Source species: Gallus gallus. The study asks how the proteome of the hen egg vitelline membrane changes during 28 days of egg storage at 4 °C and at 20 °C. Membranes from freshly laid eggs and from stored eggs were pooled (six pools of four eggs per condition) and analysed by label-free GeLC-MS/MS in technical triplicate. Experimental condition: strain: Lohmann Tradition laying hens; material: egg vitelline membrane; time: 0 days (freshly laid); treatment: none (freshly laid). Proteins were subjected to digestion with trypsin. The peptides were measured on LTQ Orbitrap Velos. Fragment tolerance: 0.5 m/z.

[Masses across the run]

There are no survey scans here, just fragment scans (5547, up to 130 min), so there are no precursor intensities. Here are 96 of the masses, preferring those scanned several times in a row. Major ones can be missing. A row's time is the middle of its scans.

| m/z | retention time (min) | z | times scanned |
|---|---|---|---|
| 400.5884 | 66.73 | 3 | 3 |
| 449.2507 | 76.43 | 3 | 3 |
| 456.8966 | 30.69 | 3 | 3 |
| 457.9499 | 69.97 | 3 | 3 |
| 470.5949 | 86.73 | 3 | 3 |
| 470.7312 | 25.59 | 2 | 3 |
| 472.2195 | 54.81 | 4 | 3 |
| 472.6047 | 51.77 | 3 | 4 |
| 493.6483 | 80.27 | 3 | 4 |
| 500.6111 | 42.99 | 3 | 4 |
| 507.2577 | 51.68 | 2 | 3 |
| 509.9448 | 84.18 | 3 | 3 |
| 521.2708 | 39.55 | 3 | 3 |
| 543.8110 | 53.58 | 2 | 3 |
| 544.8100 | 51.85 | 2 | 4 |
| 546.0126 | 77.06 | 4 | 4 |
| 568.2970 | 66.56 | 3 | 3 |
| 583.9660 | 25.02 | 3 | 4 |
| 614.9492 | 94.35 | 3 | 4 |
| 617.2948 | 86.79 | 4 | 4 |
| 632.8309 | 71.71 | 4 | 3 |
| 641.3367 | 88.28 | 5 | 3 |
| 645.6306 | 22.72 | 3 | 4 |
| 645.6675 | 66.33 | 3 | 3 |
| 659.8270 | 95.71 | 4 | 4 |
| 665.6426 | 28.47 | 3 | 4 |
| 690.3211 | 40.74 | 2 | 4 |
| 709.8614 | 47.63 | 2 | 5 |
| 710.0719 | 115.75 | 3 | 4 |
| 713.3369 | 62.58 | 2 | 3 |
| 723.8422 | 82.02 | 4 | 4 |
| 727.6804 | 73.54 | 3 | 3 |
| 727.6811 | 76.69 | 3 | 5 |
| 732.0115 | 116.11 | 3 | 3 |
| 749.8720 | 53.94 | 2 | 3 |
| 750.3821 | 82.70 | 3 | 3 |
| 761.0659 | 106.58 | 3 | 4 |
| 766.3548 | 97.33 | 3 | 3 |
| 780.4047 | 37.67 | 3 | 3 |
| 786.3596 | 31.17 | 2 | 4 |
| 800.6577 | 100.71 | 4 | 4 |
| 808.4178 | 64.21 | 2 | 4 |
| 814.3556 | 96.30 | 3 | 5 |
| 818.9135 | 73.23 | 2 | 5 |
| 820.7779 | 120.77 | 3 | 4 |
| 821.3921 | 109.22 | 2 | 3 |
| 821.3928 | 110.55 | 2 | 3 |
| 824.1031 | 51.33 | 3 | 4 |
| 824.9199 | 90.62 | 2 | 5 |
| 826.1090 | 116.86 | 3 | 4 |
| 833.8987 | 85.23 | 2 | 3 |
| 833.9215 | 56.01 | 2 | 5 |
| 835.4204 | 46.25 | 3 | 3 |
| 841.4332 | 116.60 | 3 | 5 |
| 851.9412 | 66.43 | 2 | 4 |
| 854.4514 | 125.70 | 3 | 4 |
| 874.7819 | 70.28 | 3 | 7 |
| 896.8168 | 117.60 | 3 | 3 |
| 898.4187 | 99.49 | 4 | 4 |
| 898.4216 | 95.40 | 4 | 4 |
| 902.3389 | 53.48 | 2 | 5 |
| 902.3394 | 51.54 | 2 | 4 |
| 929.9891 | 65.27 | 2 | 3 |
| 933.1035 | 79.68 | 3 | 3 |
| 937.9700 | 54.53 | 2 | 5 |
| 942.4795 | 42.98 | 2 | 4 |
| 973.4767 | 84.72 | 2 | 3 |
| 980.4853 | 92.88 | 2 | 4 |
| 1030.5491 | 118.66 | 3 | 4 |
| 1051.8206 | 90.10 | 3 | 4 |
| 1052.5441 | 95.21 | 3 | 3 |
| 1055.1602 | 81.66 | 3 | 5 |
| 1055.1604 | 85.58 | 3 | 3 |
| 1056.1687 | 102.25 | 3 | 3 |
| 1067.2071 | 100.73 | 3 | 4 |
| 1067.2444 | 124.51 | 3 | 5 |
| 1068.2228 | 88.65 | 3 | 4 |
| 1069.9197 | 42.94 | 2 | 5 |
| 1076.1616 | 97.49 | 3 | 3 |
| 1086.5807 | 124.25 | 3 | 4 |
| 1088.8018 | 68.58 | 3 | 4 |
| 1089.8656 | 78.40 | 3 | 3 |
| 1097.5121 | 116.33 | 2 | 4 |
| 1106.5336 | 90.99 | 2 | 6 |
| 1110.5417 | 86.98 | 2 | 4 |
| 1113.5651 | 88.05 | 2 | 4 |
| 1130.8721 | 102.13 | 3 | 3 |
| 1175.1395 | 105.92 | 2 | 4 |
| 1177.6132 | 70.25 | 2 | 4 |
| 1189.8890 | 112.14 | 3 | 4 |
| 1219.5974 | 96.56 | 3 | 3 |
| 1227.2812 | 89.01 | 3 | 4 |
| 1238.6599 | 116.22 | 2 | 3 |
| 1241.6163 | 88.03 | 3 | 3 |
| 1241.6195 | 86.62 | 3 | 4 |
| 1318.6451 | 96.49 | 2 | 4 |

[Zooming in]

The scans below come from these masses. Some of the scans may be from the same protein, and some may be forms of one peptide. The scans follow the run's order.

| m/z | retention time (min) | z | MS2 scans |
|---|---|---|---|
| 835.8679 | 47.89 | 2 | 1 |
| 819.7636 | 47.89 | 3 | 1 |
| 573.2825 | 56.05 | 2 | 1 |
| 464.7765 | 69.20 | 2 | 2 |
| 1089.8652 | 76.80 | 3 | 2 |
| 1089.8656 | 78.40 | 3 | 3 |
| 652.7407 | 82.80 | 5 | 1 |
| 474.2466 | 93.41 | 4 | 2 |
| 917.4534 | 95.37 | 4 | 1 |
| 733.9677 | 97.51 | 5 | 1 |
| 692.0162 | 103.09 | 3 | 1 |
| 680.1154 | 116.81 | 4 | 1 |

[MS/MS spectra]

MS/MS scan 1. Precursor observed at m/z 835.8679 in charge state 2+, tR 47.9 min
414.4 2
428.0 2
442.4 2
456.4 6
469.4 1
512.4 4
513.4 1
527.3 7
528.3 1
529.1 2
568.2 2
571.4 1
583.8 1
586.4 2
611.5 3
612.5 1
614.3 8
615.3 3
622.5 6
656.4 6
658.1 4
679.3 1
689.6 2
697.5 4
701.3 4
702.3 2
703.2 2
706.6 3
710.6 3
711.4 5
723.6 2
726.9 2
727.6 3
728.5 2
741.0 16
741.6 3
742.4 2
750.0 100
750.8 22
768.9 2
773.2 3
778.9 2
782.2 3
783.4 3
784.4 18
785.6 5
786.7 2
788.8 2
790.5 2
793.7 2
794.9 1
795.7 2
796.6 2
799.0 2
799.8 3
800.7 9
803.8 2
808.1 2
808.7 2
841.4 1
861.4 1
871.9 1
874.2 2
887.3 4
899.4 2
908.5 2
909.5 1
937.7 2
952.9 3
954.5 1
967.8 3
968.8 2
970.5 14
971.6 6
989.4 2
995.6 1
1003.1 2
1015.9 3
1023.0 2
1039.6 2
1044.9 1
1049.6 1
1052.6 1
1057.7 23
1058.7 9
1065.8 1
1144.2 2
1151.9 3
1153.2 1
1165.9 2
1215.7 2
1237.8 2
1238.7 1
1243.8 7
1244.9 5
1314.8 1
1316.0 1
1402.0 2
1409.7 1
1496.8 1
Assignment: GDPSAWSWGAEAH[+57.0215]SR (prob. 90%)
Protein: Zona pellucida sperm-binding protein 3 (ZP3, P79762)
What each peak is:
456.4 y3
527.3 y4
656.4 y5
784.4 y7
970.5 y8
1057.7 y9
1243.8 y10
622.5 y10^2
658.1 y11^2
750.0 y13^2
614.3 b6
701.3 b7
887.3 b8
1215.7 b12
1039.6 y9-H2O
741.0 y13-H2O^2
528.3 y4 13C
615.3 b6 13C
702.3 b7 13C
785.6 y7 13C
971.6 y8 13C
1058.7 y9 13C
1244.9 y10 13C

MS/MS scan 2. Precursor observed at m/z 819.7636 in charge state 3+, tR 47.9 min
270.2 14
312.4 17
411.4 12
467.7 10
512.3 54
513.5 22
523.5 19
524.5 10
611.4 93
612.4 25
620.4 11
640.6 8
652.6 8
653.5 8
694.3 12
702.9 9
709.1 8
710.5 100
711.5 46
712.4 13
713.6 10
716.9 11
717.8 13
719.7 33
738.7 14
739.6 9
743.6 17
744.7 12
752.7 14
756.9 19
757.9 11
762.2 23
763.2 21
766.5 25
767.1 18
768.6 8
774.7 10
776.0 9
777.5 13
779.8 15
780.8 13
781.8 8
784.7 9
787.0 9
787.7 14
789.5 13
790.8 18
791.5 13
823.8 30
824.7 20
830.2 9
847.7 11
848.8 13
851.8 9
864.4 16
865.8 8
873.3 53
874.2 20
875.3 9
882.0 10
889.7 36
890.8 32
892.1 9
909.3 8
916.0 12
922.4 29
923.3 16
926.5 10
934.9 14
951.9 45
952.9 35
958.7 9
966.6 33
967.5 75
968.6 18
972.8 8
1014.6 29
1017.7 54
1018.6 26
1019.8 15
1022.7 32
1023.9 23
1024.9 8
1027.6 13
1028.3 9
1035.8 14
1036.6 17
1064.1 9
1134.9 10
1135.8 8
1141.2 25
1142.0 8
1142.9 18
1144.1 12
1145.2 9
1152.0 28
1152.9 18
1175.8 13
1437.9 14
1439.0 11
Assignment: AVAGSHPVAVQC[+57.0215]QEAQLVVTVHR at M+1 (prob. 85%)
Protein: Zona pellucida sperm-binding protein 3 (ZP3, P79762)
What each peak is:
312.4 y2
411.4 y3
512.3 y4
611.4 y5
710.5 y6
823.8 y7
951.9 y8
1022.7 y9
1152.0 y10
640.6 y11^2
784.7 y13^2
967.5 y17^2
523.5 b6
620.4 b7
719.7 b8
889.7 b10
1017.7 b11
1134.9 y10-NH3 or y21-H2O^2
513.5 y4 13C
612.4 y5 13C
711.5 y6 13C
824.7 y7 13C
1018.6 b11 13C
1152.9 y10 13C

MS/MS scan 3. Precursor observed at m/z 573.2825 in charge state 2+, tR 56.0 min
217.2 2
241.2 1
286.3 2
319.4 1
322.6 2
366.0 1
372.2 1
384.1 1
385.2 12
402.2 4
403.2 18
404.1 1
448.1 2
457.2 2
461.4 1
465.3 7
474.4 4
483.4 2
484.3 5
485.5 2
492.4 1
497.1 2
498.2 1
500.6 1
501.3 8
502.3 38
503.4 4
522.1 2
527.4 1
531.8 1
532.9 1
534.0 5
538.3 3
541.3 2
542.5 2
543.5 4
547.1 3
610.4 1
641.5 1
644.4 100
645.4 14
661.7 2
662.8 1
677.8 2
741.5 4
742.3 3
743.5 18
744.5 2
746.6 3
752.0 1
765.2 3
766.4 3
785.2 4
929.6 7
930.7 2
Assignment: N[+0.9840]TWVPVEGSR (prob. 98%)
Protein: Zona pellucida sperm-binding protein 3 (ZP3, P79762)
What each peak is:
644.4 y6
743.5 y7
929.6 y8
465.3 y8^2
403.2 b3
502.3 b4
385.2 b3-H2O
484.3 b4-H2O
474.4 a4
404.1 b3 13C
485.5 b4-H2O 13C
503.4 b4 13C
645.4 y6 13C
744.5 y7 13C
930.7 y8 13C

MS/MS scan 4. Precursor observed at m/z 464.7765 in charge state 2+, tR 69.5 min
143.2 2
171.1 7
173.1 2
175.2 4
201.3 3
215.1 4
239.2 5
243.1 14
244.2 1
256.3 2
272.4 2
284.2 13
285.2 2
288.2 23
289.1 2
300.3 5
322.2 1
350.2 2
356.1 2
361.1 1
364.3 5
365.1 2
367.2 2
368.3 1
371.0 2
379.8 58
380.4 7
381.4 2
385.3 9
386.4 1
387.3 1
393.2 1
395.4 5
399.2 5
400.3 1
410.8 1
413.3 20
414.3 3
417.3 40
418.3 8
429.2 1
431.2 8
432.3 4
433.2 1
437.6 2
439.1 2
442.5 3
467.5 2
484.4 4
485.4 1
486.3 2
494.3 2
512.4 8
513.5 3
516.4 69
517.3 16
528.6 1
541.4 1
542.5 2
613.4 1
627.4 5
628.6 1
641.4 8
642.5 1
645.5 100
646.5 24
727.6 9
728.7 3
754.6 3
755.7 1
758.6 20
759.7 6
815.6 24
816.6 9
Assignment: LGIEVELR (prob. 99%)
Protein: OvoglobulinG2 type AA (G2, I0J172)
What each peak is:
175.2 y1
288.2 y2
417.3 y3
516.4 y4
645.5 y5
758.6 y6
379.8 y6^2
815.6 y7
171.1 b2
284.2 b3
413.3 b4
512.4 b5
641.4 b6
754.6 b7
627.4 y5-H2O
395.4 b4-H2O
385.3 a4
484.4 a5
414.3 b4 13C
418.3 y3 13C
513.5 b5 13C
517.3 y4 13C
628.6 y5-H2O 13C
642.5 b6 13C
646.5 y5 13C
755.7 b7 13C
759.7 y6 13C
816.6 y7 13C

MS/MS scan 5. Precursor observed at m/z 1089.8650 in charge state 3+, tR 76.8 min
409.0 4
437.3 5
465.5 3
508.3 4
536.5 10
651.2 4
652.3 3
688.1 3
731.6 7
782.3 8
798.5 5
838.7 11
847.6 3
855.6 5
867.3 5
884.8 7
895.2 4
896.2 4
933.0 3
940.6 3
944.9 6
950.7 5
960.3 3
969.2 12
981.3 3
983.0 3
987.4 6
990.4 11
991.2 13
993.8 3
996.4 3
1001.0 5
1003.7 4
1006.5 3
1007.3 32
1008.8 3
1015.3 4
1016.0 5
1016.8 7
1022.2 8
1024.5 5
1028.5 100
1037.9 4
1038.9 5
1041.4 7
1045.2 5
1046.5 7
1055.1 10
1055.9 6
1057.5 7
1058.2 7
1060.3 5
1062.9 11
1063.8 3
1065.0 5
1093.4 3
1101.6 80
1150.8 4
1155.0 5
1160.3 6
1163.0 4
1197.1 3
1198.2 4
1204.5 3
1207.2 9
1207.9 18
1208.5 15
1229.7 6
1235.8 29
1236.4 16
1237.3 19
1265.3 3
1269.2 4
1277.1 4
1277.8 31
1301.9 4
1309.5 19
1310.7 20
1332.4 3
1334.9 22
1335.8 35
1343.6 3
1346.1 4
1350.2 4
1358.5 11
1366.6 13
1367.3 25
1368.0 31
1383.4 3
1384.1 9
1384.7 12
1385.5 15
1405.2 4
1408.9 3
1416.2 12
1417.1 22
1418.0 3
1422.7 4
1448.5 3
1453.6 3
Assignment: ADLHVDM[+15.9949]GPDGNLQLLTSAC[+57.0215]RPTVQAQSTR (prob. 99%)
Protein: OvoglobulinG2 type AA (G2, I0J172)
What each peak is:
987.4 y9
838.7 y15^2
1207.2 y22^2
1235.8 y23^2
1309.5 y24^2
1366.6 y25^2
1416.2 y26^2
990.4 y27^3
437.3 b4
536.5 b5
651.2 b6
983.0 b19^2
1062.9 b20^2
969.2 b27^3

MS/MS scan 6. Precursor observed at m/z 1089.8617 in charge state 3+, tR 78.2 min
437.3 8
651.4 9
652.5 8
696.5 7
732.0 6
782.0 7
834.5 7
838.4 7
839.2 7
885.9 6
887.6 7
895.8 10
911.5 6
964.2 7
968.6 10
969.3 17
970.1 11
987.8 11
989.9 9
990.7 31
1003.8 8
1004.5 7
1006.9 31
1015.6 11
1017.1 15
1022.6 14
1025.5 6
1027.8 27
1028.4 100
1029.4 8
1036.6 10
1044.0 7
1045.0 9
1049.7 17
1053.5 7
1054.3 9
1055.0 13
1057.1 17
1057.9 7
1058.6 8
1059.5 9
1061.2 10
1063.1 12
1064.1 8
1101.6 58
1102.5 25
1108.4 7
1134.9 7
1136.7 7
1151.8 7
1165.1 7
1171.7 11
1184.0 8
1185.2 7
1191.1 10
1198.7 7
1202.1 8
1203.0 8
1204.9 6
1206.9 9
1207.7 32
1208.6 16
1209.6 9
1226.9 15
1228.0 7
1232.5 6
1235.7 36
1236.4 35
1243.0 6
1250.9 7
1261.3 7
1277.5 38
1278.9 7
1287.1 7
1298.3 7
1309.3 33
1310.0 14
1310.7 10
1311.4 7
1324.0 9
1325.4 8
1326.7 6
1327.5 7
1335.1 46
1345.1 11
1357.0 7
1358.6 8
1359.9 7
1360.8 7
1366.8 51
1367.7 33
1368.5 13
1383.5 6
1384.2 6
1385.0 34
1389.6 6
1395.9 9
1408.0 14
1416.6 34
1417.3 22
Assignment: ADLHVDM[+15.9949]GPDGNLQLLTSAC[+57.0215]RPTVQAQSTR (prob. 40%)
Protein: OvoglobulinG2 type AA (G2, I0J172), if the peptide is right
What each peak is:
1015.6 y18^2
1206.9 y22^2
1235.7 y23^2
1309.3 y24^2
1366.8 y25^2
1416.6 y26^2
437.3 b4
651.4 b6
1063.1 b20^2

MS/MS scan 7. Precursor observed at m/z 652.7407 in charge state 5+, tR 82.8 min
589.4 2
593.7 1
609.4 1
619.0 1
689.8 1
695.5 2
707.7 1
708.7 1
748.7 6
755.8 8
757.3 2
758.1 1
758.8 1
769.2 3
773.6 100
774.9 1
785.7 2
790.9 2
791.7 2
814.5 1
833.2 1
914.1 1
Assignment: AVAGSHPVAVQC[+57.0215]QEAQLVVTVHRD[+57.0215]LFGTGR (prob. 15%); or AVAGSHPVAVQC[+57.0215]QEAQLVVTVH[+57.0215]RDLFGTGR (prob. 15%)
Protein: Zona pellucida sperm-binding protein 3 (ZP3, P79762), if the peptide is right
What each peak is (first sequence):
695.5 y18^3
755.8 b22-H2O^3 or b22-NH3^3

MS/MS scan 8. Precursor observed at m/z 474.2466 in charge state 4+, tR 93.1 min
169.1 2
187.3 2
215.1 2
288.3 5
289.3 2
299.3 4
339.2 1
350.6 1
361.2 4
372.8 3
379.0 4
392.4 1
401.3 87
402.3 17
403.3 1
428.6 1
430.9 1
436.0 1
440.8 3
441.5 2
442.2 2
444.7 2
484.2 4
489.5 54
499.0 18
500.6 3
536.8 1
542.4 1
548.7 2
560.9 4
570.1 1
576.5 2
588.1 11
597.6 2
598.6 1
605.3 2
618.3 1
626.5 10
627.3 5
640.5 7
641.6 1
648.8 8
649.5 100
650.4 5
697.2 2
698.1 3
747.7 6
Assignment: TLINYDPSPASNPVIIR, carrying an aluminium ion in place of three protons (+23.958 Da) at an undetermined site (prob. 90%)
Protein: Zona pellucida sperm-binding protein 3 (ZP3, P79762)
What each peak is:
288.3 y2
401.3 y3
500.6 y4
299.3 y5^2
484.2 y9^2
215.1 b2
605.3 b5
649.5 b12^2
698.1 b13^2
402.3 y3 13C

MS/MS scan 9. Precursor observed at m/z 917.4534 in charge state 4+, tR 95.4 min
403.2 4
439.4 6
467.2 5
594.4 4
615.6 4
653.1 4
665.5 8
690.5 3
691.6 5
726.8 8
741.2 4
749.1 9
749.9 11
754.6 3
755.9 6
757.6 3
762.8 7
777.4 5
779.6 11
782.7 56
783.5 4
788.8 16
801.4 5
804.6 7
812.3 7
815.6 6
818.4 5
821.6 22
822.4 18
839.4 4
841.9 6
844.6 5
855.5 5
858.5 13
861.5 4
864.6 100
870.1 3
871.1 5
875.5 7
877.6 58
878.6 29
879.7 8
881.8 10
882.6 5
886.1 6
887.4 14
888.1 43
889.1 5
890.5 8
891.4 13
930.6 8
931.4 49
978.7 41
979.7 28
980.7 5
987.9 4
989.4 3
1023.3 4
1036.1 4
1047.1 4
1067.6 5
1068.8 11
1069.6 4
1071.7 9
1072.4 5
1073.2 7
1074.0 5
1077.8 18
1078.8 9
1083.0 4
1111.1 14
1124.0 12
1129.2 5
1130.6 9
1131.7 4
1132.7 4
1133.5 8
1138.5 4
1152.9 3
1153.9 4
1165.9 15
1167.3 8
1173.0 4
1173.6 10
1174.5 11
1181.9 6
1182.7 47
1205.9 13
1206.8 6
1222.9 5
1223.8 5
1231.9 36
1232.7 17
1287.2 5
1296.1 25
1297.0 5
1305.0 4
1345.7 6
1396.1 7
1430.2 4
Assignment: HSSLNAAHN[+0.9840]TVTFAAGLHEC[+57.0215]GSVVQVTPDTLIYR (prob. 60%); or HSSLN[+0.9840]AAHNTVTFAAGLHEC[+57.0215]GSVVQVTPDTLIYR (prob. 30%)
Protein: Zona pellucida sperm-binding protein 3 (ZP3, P79762)
What each peak is (first sequence):
665.5 y5
877.6 y7
978.7 y8
1077.8 y9
1205.9 y10
987.9 y17^2
818.4 b8
1133.5 b11
788.8 b23^3
1231.9 b24^2
821.6 b24^3
1296.1 b25^2
864.6 b25^3
878.6 y7 13C
979.7 y8 13C
1078.8 y9 13C
1206.8 y10 13C

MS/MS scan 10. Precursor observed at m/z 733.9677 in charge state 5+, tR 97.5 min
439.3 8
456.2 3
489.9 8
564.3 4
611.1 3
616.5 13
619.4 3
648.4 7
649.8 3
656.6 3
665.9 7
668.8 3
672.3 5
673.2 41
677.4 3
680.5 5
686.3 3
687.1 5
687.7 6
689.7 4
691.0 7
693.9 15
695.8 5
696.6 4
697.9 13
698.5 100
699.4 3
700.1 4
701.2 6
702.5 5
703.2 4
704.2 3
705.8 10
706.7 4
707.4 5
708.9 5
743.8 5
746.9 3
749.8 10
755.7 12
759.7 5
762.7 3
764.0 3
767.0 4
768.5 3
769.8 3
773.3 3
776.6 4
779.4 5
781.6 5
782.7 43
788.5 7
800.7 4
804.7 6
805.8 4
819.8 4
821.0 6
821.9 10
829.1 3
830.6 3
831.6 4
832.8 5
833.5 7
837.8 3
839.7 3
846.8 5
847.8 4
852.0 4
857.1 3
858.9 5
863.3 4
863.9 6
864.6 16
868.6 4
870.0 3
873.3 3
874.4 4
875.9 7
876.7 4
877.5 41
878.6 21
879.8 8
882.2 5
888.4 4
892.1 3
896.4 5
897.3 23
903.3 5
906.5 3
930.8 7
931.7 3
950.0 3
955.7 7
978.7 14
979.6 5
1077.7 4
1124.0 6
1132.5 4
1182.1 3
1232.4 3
Assignment: HSSLNAAHNTVTFAAGLHEC[+57.0215]GSVVQVTPDTLIYR (prob. 90%)
Protein: Zona pellucida sperm-binding protein 3 (ZP3, P79762)
What each peak is:
877.5 y7
439.3 y7^2
978.7 y8
1077.7 y9
878.6 y7 13C
979.6 y8 13C

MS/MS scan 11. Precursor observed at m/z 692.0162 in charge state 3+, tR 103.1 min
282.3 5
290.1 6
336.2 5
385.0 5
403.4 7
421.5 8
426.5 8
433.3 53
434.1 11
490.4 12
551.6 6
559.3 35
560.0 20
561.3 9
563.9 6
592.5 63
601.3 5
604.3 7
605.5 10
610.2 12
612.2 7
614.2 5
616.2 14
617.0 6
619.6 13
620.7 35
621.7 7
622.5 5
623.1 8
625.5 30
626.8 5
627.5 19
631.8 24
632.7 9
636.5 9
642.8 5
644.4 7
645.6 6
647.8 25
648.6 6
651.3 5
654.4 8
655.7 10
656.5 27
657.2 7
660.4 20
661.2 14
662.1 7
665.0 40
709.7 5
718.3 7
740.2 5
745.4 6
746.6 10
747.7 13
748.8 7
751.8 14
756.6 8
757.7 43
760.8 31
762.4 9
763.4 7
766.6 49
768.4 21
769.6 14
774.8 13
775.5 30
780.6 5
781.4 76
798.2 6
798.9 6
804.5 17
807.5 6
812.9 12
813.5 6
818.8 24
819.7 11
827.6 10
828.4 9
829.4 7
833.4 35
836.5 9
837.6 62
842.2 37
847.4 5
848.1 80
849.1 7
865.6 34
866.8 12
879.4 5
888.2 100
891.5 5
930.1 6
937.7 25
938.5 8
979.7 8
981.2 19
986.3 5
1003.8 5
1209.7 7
Assignment: LSVTC[+57.0215]MAQGFNPPHLFVR (prob. 99%)
Protein: Ig mu chain C region (P01875)
What each peak is:
768.4 y6
865.6 y7
433.3 y7^2
979.7 y8
490.4 y8^2
563.9 y9^2
656.5 y11^2
757.7 y13^2
837.6 y14^2
888.2 y15^2
937.7 y16^2
625.5 y16^3
981.2 y17^2
561.3 b5
891.5 b8
1209.7 b11
605.5 b11^2
827.6 b15^2
745.4 b7-H2O
592.5 y10^2 or y15^3
769.6 y6 13C
866.8 y7 13C

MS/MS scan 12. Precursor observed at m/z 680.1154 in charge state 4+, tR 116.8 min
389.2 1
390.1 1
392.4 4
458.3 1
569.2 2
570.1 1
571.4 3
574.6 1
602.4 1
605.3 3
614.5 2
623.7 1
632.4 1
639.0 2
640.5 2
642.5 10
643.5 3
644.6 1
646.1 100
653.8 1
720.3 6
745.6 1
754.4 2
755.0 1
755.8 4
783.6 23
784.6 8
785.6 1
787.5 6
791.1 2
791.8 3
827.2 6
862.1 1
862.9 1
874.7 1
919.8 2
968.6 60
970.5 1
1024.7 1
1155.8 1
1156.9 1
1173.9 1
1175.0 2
Assignment: RDWLVIPDAAAAYIYEAVNKVSPR (prob. 90%)
Protein: Apovitellenin-1 (P02659)
What each peak is:
720.3 y12^2
755.8 y13^2
646.1 y18^3
571.4 b4
783.6 b6
392.4 b6^2
640.5 b12^2
642.5 a5
784.6 b6 13C

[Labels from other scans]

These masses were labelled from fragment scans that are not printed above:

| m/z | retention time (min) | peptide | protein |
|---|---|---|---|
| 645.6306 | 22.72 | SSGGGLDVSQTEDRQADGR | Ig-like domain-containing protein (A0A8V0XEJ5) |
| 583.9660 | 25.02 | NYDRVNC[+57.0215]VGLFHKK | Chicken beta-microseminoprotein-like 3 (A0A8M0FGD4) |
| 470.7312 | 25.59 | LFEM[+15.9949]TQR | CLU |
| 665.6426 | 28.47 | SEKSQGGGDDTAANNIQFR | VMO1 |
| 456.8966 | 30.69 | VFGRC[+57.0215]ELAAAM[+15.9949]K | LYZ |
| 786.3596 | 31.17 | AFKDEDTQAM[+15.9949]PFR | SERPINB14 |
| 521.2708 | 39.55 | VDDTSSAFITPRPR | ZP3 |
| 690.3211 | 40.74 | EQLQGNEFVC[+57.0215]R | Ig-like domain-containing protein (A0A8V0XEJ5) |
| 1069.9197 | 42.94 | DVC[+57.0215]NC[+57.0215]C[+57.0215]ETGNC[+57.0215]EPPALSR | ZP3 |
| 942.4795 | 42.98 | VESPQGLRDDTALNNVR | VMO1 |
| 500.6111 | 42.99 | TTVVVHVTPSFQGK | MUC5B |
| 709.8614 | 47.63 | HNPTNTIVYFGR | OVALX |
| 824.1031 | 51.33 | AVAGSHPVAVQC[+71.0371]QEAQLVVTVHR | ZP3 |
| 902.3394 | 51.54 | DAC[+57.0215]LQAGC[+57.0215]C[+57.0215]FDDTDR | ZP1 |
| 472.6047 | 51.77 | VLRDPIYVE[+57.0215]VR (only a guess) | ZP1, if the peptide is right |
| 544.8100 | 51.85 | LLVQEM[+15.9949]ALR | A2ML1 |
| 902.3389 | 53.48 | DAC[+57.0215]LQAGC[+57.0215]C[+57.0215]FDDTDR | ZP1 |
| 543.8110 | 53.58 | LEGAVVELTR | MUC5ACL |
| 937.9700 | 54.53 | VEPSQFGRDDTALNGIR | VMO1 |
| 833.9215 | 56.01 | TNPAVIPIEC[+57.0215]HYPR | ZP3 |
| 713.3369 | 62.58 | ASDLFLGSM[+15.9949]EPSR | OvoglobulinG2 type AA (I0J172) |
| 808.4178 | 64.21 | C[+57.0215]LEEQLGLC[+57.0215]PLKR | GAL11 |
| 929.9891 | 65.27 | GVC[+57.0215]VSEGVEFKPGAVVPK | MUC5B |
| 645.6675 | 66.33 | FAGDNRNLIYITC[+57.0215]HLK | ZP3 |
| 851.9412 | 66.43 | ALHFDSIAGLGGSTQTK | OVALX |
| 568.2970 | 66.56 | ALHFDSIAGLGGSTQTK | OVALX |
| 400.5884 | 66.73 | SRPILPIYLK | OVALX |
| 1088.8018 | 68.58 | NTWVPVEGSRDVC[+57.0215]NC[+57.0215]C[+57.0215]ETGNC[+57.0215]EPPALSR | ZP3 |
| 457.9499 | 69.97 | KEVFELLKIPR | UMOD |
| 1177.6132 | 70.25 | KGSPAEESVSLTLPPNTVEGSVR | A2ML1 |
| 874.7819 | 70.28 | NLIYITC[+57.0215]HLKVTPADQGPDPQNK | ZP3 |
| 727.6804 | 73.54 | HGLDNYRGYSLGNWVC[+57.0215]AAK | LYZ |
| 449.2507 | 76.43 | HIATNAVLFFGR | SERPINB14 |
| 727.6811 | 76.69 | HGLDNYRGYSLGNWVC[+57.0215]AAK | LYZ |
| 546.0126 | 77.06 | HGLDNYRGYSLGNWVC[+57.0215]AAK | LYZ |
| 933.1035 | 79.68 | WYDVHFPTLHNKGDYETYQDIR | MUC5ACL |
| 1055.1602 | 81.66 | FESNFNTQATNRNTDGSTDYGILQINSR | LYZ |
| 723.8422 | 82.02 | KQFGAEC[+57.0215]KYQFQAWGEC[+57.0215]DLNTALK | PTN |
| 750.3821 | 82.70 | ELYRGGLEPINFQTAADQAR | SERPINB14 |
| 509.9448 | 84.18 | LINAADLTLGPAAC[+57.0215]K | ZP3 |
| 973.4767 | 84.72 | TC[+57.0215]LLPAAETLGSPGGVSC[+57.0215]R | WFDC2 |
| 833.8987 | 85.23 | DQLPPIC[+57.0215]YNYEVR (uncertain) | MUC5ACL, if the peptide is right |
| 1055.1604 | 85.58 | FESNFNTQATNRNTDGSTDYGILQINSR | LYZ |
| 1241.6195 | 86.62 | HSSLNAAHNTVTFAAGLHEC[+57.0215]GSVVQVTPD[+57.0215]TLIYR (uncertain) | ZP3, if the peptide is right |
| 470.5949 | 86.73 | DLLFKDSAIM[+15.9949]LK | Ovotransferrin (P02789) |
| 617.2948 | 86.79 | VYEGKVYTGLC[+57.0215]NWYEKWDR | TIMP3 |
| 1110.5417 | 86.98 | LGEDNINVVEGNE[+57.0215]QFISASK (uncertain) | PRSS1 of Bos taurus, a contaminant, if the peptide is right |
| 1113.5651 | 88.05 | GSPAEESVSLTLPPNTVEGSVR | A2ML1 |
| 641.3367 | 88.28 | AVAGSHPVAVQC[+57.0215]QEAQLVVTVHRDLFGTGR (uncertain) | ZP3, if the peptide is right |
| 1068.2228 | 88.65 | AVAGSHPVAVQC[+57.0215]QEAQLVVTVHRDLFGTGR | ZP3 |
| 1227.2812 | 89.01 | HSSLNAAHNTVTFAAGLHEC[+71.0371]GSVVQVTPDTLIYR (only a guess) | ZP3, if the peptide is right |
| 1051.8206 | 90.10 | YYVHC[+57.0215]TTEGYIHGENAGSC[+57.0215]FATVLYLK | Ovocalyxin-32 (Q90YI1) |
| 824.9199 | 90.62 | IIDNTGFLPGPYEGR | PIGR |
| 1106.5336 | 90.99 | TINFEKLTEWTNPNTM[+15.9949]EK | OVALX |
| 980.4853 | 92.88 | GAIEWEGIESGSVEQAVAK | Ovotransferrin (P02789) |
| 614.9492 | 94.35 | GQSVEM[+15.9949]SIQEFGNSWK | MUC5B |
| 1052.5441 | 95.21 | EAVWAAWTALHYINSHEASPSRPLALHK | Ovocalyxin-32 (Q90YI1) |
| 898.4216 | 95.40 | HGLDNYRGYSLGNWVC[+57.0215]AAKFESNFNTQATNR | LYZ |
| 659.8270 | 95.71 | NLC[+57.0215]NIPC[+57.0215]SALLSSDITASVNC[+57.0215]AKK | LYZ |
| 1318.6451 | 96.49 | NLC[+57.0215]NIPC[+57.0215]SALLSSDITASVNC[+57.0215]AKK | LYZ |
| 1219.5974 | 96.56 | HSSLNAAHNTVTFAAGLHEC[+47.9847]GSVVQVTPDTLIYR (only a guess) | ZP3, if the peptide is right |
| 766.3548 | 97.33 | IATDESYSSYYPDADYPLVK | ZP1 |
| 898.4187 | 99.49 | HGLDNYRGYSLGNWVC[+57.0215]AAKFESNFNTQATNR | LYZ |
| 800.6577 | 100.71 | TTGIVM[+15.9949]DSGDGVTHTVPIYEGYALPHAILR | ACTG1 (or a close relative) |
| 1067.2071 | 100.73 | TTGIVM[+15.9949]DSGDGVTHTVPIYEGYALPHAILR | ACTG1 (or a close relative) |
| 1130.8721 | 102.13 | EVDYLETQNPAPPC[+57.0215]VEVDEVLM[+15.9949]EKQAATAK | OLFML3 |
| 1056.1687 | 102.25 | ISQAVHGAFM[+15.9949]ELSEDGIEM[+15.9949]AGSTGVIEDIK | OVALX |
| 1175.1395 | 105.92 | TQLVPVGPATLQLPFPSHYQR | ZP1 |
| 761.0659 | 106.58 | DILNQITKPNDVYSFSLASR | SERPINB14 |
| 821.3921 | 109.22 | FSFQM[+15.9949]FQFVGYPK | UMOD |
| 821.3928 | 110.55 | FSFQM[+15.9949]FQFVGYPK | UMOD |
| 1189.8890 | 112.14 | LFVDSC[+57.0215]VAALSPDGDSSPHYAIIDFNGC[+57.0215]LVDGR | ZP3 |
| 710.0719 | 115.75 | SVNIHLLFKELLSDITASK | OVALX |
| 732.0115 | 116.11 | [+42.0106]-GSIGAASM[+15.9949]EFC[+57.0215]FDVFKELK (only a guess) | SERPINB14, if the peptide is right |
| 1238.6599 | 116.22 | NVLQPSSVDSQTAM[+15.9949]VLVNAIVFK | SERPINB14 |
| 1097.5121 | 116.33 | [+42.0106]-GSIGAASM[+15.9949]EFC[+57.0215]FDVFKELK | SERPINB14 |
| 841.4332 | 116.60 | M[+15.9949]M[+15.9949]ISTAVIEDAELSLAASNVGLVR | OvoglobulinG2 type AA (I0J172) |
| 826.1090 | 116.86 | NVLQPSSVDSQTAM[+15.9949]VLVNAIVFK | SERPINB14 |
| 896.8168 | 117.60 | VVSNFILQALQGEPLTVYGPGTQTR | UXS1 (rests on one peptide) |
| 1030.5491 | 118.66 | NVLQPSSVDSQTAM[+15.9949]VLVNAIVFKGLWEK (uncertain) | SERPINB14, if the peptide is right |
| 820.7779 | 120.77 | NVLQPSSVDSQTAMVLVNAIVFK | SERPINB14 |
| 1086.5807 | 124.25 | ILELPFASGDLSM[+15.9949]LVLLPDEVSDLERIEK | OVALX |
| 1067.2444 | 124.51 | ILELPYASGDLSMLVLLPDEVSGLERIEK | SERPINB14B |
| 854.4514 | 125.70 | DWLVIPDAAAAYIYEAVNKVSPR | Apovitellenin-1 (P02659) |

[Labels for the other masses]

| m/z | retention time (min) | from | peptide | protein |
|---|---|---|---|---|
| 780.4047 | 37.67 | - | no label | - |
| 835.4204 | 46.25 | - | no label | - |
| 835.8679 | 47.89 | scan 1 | GDPSAWSWGAEAH[+57.0215]SR | ZP3 |
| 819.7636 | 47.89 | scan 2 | AVAGSHPVAVQC[+57.0215]QEAQLVVTVHR at M+1 | ZP3 |
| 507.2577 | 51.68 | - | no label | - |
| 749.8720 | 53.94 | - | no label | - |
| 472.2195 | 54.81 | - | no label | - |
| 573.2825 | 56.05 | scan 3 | N[+0.9840]TWVPVEGSR | ZP3 |
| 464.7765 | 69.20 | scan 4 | LGIEVELR | OvoglobulinG2 type AA (I0J172) |
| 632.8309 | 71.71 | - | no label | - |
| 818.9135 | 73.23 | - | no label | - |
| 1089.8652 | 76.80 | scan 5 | ADLHVDM[+15.9949]GPDGNLQLLTSAC[+57.0215]RPTVQAQSTR | OvoglobulinG2 type AA (I0J172) |
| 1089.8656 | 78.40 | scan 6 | ADLHVDM[+15.9949]GPDGNLQLLTSAC[+57.0215]RPTVQAQSTR (only a guess) | OvoglobulinG2 type AA (I0J172), if the peptide is right |
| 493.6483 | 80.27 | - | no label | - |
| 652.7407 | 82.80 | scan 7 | AVAGSHPVAVQC[+57.0215]QEAQLVVTVHRD[+57.0215]LFGTGR (only a guess) | ZP3, if the peptide is right |
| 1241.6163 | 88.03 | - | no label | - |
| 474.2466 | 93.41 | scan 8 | TLINYDPSPASNPVIIR, carrying an aluminium ion in place of three protons (+23.958 Da) at an undetermined site | ZP3 |
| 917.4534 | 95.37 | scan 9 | HSSLNAAHN[+0.9840]TVTFAAGLHEC[+57.0215]GSVVQVTPDTLIYR (site uncertain) | ZP3 |
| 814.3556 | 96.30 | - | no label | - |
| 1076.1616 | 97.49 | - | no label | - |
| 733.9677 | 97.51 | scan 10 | HSSLNAAHNTVTFAAGLHEC[+57.0215]GSVVQVTPDTLIYR | ZP3 |
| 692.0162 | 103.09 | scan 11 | LSVTC[+57.0215]MAQGFNPPHLFVR | Ig mu chain C region (P01875) |
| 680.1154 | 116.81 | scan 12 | RDWLVIPDAAAAYIYEAVNKVSPR | Apovitellenin-1 (P02659) |

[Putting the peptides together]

- Scans 1, 2, 3, 8, 9 and 10: 5 peptides of Zona pellucida sperm-binding protein 3 (ZP3, P79762). These scans cover residues 32-69, 92-142 and 320-329 of its 437 residues. Scan 7 may belong here too.
- Scans 4 and 5: 2 peptides of OvoglobulinG2 type AA (G2, I0J172). These scans cover residues 87-94 and 111-140 of its 439 residues. Scan 6 may belong here too.